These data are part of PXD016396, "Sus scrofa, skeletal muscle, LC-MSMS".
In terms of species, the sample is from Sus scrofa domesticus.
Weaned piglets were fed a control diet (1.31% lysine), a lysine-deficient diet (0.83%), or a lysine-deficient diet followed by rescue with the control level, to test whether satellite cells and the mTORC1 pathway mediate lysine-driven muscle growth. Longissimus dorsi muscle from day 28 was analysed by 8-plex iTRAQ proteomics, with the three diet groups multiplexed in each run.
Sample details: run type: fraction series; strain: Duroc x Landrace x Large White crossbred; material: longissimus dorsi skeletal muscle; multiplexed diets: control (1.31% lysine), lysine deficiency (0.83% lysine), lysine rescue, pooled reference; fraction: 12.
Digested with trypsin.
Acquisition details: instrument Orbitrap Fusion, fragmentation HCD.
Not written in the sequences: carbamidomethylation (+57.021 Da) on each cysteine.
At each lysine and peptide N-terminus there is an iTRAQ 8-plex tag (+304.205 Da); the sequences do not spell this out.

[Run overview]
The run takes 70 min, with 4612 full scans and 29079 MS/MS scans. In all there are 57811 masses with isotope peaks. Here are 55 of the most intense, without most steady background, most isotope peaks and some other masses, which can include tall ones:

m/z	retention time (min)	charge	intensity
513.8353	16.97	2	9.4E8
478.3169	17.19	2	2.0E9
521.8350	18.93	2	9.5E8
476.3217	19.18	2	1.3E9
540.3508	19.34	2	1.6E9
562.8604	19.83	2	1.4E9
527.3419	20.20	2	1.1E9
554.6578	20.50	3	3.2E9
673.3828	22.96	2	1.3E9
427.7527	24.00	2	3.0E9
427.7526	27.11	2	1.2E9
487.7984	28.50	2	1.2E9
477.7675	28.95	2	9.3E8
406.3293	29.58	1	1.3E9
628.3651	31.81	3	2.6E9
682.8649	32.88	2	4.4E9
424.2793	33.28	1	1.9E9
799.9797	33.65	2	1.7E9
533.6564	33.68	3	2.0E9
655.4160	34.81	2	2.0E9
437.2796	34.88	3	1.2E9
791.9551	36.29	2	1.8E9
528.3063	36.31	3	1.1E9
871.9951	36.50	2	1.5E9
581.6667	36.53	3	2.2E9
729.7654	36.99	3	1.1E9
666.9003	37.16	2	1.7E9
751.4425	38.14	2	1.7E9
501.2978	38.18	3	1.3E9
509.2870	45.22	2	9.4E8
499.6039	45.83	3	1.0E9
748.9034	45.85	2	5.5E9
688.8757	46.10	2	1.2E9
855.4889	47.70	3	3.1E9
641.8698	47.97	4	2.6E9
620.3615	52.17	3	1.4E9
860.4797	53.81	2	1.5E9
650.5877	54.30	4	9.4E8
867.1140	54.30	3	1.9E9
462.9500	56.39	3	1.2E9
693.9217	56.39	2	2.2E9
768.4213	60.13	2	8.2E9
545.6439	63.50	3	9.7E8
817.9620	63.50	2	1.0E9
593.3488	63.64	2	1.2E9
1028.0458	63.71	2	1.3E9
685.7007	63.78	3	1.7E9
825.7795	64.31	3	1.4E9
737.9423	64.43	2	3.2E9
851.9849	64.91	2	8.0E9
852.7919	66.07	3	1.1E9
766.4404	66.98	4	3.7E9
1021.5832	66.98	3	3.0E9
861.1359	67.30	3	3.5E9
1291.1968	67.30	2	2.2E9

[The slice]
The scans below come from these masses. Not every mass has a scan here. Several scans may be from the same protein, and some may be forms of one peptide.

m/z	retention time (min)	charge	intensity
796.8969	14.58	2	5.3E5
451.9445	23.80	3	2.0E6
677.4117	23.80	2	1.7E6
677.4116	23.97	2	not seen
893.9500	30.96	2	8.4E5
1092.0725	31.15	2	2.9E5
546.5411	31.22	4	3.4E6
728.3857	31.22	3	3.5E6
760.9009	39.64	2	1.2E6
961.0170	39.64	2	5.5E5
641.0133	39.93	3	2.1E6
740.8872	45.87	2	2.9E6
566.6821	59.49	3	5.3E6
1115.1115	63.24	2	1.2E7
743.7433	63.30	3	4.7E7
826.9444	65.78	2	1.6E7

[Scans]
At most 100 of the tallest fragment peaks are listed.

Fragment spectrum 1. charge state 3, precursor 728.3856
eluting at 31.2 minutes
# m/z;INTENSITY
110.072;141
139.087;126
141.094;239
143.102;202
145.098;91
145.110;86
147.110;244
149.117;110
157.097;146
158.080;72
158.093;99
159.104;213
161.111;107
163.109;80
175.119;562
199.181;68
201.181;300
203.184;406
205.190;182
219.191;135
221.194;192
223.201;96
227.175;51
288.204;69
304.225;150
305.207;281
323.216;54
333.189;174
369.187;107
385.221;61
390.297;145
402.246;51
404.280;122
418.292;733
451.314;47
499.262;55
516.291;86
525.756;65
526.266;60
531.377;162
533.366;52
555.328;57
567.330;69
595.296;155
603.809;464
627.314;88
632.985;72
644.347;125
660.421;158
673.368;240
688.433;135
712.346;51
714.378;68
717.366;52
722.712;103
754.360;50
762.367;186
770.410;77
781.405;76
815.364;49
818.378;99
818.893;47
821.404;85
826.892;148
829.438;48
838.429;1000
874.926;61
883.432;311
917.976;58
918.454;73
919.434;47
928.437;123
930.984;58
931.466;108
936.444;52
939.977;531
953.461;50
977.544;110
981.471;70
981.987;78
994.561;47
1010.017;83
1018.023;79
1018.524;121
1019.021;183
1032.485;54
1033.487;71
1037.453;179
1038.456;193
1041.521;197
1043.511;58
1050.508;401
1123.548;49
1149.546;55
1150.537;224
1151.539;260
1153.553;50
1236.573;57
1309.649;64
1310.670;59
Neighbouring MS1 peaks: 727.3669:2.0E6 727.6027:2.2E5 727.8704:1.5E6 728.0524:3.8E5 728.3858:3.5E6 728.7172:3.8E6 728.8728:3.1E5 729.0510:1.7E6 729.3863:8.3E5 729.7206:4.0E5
What each peak is:
m/z 175.119: y1 +R
m/z 288.204: y2 +L
m/z 402.246: y3 +N
m/z 516.291: y4 +N
m/z 644.347: y5 +Q
m/z 781.405: y6 +H
m/z 838.429: y7 +G
m/z 953.461: y8 +D
m/z 1050.508: y9 +P
m/z 525.756: y9²⁺
m/z 603.809: y10²⁺ +R
m/z 762.367: y13²⁺ +TTD
m/z 826.892: y14²⁺ +E
m/z 883.432: y15²⁺ +L
m/z 418.292: b1 +L
m/z 531.377: b2 +L
m/z 660.421: b3 +E
m/z 977.544: b6 +TTD
m/z 567.330: b7²⁺ +R
m/z 673.368: b9²⁺ +PD
m/z 770.410: b11²⁺ +GH
m/z 158.093: y1-NH3
m/z 385.221: y3-NH3
m/z 499.262: y4-NH3
m/z 627.314: y5-NH3
m/z 821.404: y7-NH3
m/z 1032.485: y9-H2O
m/z 1033.487: y9-NH3
m/z 595.296: y10-NH3²⁺
m/z 818.378: y14-NH3²⁺
m/z 874.926: y15-NH3²⁺
m/z 939.977: b14-NH3²⁺
m/z 390.297: a1
m/z 722.712: parent-NH3³⁺
m/z 369.187: int DRP
m/z 110.072: H immonium
Candidate: LLETTDRPDGHQNNLR
Probability correct: 0.99
Source protein: Importin subunit beta-1 (A0A4X1UNJ1)

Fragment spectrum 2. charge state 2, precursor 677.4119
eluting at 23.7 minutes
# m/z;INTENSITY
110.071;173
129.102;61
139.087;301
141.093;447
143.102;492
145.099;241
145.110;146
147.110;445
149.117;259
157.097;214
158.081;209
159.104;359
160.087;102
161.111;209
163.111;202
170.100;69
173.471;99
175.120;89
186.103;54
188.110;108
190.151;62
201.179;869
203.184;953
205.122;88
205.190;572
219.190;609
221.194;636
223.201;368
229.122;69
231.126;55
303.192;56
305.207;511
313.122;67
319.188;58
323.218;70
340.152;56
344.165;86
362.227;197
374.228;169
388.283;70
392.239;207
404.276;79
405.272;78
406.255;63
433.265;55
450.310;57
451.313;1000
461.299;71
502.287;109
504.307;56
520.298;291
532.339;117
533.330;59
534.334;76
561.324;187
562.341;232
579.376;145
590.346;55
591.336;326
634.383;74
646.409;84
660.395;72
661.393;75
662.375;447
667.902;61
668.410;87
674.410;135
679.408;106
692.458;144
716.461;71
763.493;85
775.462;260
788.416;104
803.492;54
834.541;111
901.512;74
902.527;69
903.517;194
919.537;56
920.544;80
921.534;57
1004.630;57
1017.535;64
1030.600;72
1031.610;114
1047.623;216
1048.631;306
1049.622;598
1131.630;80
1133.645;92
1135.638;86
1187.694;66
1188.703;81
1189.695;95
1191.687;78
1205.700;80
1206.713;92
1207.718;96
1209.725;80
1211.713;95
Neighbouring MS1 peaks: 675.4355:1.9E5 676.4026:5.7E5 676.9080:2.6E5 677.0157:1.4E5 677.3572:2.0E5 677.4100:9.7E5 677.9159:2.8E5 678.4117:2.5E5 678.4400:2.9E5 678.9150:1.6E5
What each peak is:
m/z 451.313: y1 +K
m/z 579.376: y2 +Q
m/z 692.458: y3 +L
m/z 763.493: y4 +A
m/z 834.541: y5 +A
m/z 392.239: b1 +S
m/z 520.298: b2 +Q
m/z 591.336: b3 +A
m/z 662.375: b4 +A
m/z 775.462: b5 +L
m/z 903.517: b6 +Q
m/z 562.341: y2-NH3
m/z 502.287: b2-H2O
m/z 634.383: a4
m/z 668.410: parent-H2O²⁺
Candidate: SQAALQK
Probability correct: 0.99
Source protein: MICOS complex subunit MIC13 (MICOS13, A1XQR7)

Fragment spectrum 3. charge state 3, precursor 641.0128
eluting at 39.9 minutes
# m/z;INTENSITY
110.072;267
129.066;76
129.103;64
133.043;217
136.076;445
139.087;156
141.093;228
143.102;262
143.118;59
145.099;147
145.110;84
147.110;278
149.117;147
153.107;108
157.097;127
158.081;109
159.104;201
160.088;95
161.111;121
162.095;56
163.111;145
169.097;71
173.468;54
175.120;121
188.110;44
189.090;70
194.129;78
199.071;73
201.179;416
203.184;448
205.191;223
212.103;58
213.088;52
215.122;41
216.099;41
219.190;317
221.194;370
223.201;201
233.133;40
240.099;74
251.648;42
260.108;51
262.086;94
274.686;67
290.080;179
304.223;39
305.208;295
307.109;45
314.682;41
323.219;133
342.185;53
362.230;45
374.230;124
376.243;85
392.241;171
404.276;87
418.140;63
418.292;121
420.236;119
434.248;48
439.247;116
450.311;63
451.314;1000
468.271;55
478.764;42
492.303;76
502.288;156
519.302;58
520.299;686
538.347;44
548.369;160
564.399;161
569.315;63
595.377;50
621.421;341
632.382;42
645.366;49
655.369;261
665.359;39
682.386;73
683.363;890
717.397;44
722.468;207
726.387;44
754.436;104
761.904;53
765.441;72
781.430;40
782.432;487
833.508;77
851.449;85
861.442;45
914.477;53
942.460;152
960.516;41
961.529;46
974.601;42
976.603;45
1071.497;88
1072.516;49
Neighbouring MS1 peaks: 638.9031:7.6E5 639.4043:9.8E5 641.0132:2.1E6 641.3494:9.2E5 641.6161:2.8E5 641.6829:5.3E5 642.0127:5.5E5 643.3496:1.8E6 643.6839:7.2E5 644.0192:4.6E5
What each peak is:
m/z 451.314: y1 +K
m/z 564.399: y2 +L
m/z 621.421: y3 +G
m/z 722.468: y4 +T
m/z 392.241: b1 +S
m/z 520.299: b2 +Q
m/z 683.363: b3 +Y
m/z 782.432: b4 +V
m/z 942.460: b5 +C
m/z 1071.497: b6 +E
m/z 833.508: y5-NH3
m/z 502.288: b2-H2O
m/z 665.359: b3-H2O
m/z 492.303: a2
m/z 655.369: a3
m/z 754.436: a4
m/z 418.140: int CEQ
m/z 133.043: C(cam) immonium
m/z 136.076: Y immonium
Candidate: SQYVCEQTGLK
Probability correct: 0.99
Source protein: MICOS complex subunit MIC13 (MICOS13, A1XQR7)

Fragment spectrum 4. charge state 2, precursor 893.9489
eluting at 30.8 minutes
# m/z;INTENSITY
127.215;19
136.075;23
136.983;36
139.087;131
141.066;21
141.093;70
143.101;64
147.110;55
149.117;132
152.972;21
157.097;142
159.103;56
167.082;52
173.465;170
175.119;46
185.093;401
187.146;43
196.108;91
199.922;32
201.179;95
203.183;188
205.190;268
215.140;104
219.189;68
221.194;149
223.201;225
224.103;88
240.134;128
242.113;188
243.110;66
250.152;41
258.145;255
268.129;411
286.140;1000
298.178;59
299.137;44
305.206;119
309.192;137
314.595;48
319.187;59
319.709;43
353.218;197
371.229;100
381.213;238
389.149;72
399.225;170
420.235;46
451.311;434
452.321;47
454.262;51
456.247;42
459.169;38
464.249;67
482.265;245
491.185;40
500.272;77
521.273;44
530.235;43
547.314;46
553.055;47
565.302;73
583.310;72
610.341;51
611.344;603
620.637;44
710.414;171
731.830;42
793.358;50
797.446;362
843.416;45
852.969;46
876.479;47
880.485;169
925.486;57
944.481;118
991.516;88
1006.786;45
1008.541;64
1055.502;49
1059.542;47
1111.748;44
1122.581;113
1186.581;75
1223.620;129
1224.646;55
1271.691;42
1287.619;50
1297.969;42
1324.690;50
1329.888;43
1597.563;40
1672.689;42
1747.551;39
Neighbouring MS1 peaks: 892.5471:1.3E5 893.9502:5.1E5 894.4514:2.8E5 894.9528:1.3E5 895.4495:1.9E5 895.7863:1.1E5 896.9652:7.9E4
What each peak is: none made
Candidate: unidentified

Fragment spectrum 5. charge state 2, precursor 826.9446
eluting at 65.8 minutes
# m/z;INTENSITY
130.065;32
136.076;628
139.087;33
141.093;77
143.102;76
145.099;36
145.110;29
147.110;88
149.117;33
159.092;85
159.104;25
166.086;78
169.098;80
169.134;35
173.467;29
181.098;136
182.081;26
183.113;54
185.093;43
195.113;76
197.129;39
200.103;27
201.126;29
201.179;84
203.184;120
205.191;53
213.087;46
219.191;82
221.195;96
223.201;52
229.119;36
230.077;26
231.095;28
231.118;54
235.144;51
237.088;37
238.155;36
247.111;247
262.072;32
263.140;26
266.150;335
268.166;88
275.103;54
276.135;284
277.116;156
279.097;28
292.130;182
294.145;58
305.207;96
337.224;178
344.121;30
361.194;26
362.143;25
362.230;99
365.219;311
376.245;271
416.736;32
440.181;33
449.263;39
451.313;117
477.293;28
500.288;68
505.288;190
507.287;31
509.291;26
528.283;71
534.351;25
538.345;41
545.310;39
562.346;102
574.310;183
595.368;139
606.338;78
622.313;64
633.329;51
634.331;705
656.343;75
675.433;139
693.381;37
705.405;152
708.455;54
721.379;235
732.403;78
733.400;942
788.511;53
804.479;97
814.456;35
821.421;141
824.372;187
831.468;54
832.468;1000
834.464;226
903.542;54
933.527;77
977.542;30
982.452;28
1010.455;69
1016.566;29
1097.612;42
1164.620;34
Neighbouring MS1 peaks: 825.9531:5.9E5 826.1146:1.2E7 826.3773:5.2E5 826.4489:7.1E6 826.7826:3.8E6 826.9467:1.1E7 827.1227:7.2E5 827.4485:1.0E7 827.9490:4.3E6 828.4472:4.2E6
What each peak is:
m/z 166.086: y1 +F
m/z 294.145: y2 +Q
m/z 821.421: y7
m/z 376.245: b1 +A
m/z 505.288: b2 +E
m/z 634.331: b3 +E
m/z 733.400: b4 +V
m/z 832.468: b5 +V
m/z 1097.612: b8 +PPA
m/z 276.135: y2-H2O
m/z 277.116: y2-NH3
m/z 440.181: y3-NH3
m/z 814.456: b5-H2O
m/z 477.293: a2
m/z 606.338: a3
m/z 705.405: a4
m/z 266.150: int PPA
m/z 268.166: int PAV
m/z 365.219: int VPPA
m/z 528.283: int PPAVY
m/z 136.076: Y immonium
Candidate: AEEVVPPAVYQF
Probability correct: 0.99
Source protein: MICOS complex subunit MIC13 (MICOS13, A1XQR7)

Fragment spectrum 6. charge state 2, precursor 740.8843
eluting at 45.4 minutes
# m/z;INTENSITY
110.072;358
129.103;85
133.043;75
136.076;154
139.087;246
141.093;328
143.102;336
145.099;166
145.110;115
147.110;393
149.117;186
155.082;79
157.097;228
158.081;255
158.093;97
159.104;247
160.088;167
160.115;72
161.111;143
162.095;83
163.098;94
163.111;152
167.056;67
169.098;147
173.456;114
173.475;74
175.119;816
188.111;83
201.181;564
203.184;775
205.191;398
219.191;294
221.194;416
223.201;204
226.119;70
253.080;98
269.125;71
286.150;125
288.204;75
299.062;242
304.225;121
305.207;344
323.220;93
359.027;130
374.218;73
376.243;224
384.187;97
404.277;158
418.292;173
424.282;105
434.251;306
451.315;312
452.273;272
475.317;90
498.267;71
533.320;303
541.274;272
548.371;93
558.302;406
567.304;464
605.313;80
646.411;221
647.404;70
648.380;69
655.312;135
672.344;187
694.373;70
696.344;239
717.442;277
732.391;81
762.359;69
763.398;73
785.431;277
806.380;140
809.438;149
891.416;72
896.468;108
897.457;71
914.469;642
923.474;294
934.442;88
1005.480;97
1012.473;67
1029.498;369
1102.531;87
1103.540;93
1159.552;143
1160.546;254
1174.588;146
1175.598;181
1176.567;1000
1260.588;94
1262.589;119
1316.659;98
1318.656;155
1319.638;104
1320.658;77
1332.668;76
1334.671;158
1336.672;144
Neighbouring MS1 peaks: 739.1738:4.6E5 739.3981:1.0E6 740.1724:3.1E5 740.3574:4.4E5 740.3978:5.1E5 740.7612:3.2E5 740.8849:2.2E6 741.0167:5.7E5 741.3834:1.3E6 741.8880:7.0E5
What each peak is:
m/z 175.119: y1 +R
m/z 374.218: y3 +AQ
m/z 558.302: y5 +PS
m/z 672.344: y6 +N
m/z 785.431: y7 +L
m/z 914.469: y8 +E
m/z 1029.498: y9 +D
m/z 452.273: b1 +F
m/z 567.304: b2 +D
m/z 696.344: b3 +E
m/z 809.438: b4 +L
m/z 923.474: b5 +N
m/z 158.093: y1-NH3
m/z 286.150: y2-NH3
m/z 541.274: y5-NH3
m/z 655.312: y6-NH3
m/z 896.468: y8-H2O
m/z 897.457: y8-NH3
m/z 1012.473: y9-NH3
m/z 424.282: a1
m/z 384.187: int PSAQ
Candidate: FDELNPSAQR
Probability correct: 0.99
Source protein: Sarcoplasmic/endoplasmic reticulum calcium ATPase 2 (ATP2A2, P11607)

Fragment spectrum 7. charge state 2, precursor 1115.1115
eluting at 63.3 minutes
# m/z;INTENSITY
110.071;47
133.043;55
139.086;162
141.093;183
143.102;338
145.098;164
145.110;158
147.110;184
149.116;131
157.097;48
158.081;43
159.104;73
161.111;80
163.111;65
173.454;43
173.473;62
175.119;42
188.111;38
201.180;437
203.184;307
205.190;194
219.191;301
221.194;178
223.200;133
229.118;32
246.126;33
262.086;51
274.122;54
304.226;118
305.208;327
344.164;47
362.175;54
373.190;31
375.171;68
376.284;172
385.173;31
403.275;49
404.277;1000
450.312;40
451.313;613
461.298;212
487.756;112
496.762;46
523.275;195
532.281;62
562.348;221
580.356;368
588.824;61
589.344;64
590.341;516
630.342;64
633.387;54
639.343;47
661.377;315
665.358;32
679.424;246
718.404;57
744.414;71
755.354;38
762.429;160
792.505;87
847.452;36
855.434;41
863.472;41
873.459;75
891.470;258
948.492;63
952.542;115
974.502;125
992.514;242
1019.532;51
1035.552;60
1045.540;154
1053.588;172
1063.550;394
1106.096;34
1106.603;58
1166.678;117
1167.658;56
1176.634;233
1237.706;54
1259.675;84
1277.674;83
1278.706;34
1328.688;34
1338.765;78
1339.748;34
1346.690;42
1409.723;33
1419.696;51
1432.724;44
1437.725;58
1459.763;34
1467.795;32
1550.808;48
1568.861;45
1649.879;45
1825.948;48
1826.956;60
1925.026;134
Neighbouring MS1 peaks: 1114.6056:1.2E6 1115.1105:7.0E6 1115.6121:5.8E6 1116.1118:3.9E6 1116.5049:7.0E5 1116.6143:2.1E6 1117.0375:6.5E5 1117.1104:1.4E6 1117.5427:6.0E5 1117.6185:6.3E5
What each peak is:
m/z 451.313: y1 +K
m/z 580.356: y2 +E
m/z 679.424: y3 +V
m/z 792.505: y4 +L
m/z 952.542: y5 +C
m/z 1053.588: y6 +T
m/z 1166.678: y7 +L
m/z 1237.706: y8 +A
m/z 1338.765: y9 +T
m/z 1467.795: y10 +E
m/z 1568.861: y11 +T
m/z 1825.948: y14 +GEA
m/z 404.277: b1 +V
m/z 461.298: b2 +G
m/z 590.341: b3 +E
m/z 661.377: b4 +A
m/z 762.429: b5 +T
m/z 891.470: b6 +E
m/z 992.514: b7 +T
m/z 1063.550: b8 +A
m/z 1176.634: b9 +L
m/z 1277.674: b10 +T
m/z 1437.725: b11 +C
m/z 1550.808: b12 +L
m/z 1649.879: b13 +V
m/z 744.414: b5-H2O
m/z 873.459: b6-H2O
m/z 974.502: b7-H2O
m/z 1045.540: b8-H2O
m/z 1259.675: b10-H2O
m/z 1419.696: b11-H2O
m/z 376.284: a1
m/z 562.348: a3
m/z 633.387: a4
m/z 863.472: a6
m/z 1035.552: a8
m/z 1409.723: a11
m/z 1106.096: parent-H2O²⁺
m/z 1106.603: parent-NH3²⁺
m/z 229.118: int VE
m/z 246.126: int CL-CO
m/z 262.086: int TC
m/z 274.122: int CL
m/z 373.190: int CLV
m/z 375.171: int LTC
m/z 133.043: C(cam) immonium
m/z 1826.956: y14+i
Candidate: VGEATETALTCLVEK
Probability correct: 0.99
Source protein: Sarcoplasmic/endoplasmic reticulum calcium ATPase 2 (ATP2A2, P11607) (or a close relative)

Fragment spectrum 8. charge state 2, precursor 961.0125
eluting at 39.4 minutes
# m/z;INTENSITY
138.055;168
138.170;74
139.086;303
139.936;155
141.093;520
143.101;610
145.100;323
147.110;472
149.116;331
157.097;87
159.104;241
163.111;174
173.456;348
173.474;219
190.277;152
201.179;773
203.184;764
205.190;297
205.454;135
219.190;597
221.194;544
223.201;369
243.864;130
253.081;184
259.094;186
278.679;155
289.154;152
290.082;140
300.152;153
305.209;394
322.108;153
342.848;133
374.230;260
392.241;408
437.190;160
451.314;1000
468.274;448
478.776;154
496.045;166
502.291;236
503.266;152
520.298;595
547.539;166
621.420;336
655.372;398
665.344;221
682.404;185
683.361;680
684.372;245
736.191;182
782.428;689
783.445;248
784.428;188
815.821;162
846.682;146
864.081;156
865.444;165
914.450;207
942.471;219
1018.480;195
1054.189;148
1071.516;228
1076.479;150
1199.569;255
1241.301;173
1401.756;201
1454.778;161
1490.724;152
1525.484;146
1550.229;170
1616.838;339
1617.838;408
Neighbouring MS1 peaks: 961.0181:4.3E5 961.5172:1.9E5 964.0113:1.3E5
Same neutral mass as scan 3, at another charge. Recurring here: scan 3's b1, b2, b3, b4, y1 and y3.
What each peak is:
m/z 451.314: y1 +K
m/z 621.420: y3 +GL
m/z 392.241: b1 +S
m/z 520.298: b2 +Q
m/z 683.361: b3 +Y
m/z 782.428: b4 +V
m/z 1199.569: b7 +CEQ
m/z 502.291: b2-H2O
m/z 665.344: b3-H2O
m/z 655.372: a3
m/z 305.209: whole tag
Candidate: SQYVCEQTGLK
Probability correct: 0.99
Source protein: MICOS complex subunit MIC13 (MICOS13, A1XQR7)

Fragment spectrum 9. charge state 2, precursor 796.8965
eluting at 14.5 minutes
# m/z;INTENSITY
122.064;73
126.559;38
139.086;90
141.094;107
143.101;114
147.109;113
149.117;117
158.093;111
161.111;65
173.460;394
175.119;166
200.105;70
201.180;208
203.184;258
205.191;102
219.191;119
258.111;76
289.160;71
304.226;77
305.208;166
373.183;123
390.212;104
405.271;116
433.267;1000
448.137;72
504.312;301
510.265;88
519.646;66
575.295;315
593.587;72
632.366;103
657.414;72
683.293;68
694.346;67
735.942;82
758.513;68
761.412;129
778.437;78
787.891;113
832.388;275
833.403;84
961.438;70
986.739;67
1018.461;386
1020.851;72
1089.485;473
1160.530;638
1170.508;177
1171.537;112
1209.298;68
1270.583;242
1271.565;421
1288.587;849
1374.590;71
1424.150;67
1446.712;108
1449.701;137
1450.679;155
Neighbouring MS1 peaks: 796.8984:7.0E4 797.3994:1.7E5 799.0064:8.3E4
What each peak is:
m/z 175.119: y1 +R
m/z 289.160: y3 +GG
m/z 390.212: y4 +T
m/z 575.295: y6 +AN
m/z 832.388: y8 +QE
m/z 961.438: y9 +E
m/z 1018.461: y10 +G
m/z 1089.485: y11 +A
m/z 1160.530: y12 +A
m/z 433.267: b1 +Q
m/z 504.312: b2 +A
m/z 632.366: b4 +AG
m/z 761.412: b5 +E
m/z 158.093: y1-NH3
m/z 373.183: y4-NH3
m/z 405.271: a1
m/z 787.891: parent-H2O²⁺
m/z 200.105: int AAG
m/z 258.111: int EQ
Candidate: QAAGEQEANTGGR
Probability correct: 0.99
Source protein: Calponin-homology (CH) domain-containing protein (A0A8D0MQ24)

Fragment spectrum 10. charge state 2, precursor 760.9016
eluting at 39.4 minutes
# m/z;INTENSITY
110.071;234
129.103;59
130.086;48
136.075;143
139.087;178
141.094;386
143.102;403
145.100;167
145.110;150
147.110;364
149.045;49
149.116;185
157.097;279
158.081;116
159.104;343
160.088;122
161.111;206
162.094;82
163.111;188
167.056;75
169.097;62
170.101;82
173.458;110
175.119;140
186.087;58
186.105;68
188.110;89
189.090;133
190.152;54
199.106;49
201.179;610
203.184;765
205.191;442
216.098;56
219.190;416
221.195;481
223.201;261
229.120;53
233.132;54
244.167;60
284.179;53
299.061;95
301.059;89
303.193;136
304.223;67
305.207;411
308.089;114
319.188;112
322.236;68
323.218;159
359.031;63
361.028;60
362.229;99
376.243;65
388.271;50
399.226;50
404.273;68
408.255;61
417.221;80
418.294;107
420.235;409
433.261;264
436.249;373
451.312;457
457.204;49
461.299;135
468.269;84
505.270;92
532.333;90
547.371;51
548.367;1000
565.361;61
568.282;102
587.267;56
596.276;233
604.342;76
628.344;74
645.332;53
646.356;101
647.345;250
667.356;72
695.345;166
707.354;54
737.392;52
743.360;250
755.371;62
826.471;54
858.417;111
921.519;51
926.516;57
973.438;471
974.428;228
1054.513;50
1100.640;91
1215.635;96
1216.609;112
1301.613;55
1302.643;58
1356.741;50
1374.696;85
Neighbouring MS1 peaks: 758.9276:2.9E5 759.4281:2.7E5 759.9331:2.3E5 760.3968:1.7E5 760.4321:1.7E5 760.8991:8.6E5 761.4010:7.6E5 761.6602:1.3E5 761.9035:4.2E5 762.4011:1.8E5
What each peak is:
m/z 451.312: y1 +K
m/z 548.367: y2 +P
m/z 826.471: y4 +YD
m/z 436.249: b1 +M
m/z 596.276: b2 +C
m/z 695.345: b3 +V
m/z 858.417: b4 +Y
m/z 973.438: b5 +D
m/z 646.356: y3-NH3
m/z 408.255: a1
m/z 568.282: a2
m/z 667.356: a3
m/z 136.075: Y immonium
Candidate: MCVYDPK
Probability correct: 0.98
Source protein: BTB domain-containing protein (A0A8D1K378)

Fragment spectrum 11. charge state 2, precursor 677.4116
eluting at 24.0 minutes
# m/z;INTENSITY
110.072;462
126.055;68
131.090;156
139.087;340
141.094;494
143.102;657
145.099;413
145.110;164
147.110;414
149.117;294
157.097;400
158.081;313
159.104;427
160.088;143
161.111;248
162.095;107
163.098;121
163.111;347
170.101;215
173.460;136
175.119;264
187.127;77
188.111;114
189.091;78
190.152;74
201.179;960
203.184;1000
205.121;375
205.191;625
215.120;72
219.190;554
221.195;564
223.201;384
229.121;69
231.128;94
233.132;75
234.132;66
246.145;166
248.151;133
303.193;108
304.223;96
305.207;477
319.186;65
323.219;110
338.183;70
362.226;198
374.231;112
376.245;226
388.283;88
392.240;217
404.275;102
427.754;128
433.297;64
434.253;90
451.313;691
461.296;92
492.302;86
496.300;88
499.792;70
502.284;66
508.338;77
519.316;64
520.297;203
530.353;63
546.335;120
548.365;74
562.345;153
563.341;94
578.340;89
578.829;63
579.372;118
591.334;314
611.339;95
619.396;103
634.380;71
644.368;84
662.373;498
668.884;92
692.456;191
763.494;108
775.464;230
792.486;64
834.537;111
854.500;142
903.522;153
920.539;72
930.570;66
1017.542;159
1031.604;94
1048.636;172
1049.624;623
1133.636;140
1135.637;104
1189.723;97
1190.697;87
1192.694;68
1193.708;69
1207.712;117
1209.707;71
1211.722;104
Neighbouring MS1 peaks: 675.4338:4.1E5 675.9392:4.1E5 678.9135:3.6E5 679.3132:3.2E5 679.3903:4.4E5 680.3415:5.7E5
The same precursor as scan 2 and at about the same time. The peaks in common include that scan's b4, b5, b6, y1, y2, y3, y4 and y5.
What each peak is:
m/z 451.313: y1 +K
m/z 579.372: y2 +Q
m/z 692.456: y3 +L
m/z 763.494: y4 +A
m/z 834.537: y5 +A
m/z 392.240: b1 +S
m/z 520.297: b2 +Q
m/z 591.334: b3 +A
m/z 662.373: b4 +A
m/z 775.464: b5 +L
m/z 903.522: b6 +Q
m/z 562.345: y2-NH3
m/z 502.284: b2-H2O
m/z 644.368: b4-H2O
m/z 492.302: a2
m/z 563.341: a3
m/z 634.380: a4
Candidate: SQAALQK
Probability correct: 0.99
Source protein: MICOS complex subunit MIC13 (MICOS13, A1XQR7)

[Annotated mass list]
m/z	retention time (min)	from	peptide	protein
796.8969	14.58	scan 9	QAAGEQEANTGGR	Calponin-homology (CH) domain-containing protein (A0A8D0MQ24)
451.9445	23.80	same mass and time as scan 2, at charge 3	SQAALQK	MICOS13
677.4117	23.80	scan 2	SQAALQK	MICOS13
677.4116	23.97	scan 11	SQAALQK	MICOS13
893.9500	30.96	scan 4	no label	-
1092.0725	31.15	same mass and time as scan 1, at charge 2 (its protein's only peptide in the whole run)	LLETTDRPDGHQNNLR	Importin subunit beta-1 (A0A4X1UNJ1) (rests on one peptide)
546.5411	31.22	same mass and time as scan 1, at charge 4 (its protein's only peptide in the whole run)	LLETTDRPDGHQNNLR	Importin subunit beta-1 (A0A4X1UNJ1) (rests on one peptide)
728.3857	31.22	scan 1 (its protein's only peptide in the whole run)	LLETTDRPDGHQNNLR	Importin subunit beta-1 (A0A4X1UNJ1) (rests on one peptide)
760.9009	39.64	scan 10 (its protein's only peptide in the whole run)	MCVYDPK	BTB domain-containing protein (A0A8D1K378) (rests on one peptide)
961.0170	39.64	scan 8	SQYVCEQTGLK	MICOS13
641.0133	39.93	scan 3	SQYVCEQTGLK	MICOS13
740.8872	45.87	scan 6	FDELNPSAQR	ATP2A2
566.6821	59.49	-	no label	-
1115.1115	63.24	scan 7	VGEATETALTCLVEK	ATP2A2 (or a close relative)
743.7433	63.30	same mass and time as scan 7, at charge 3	VGEATETALTCLVEK	ATP2A2 (or a close relative)
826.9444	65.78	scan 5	AEEVVPPAVYQF	MICOS13

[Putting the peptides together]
- Scans 2, 3, 5, 8 and 11: 3 peptides of MICOS complex subunit MIC13 (MICOS13, A1XQR7). These scans cover residues 37-66 of its 118 residues.
- Scans 6 and 7: 2 peptides of Sarcoplasmic/endoplasmic reticulum calcium ATPase 2 (ATP2A2, P11607). These scans cover residues 437-451 and 657-666 of its 1042 residues. 1 of the peptides could also come from a close relative.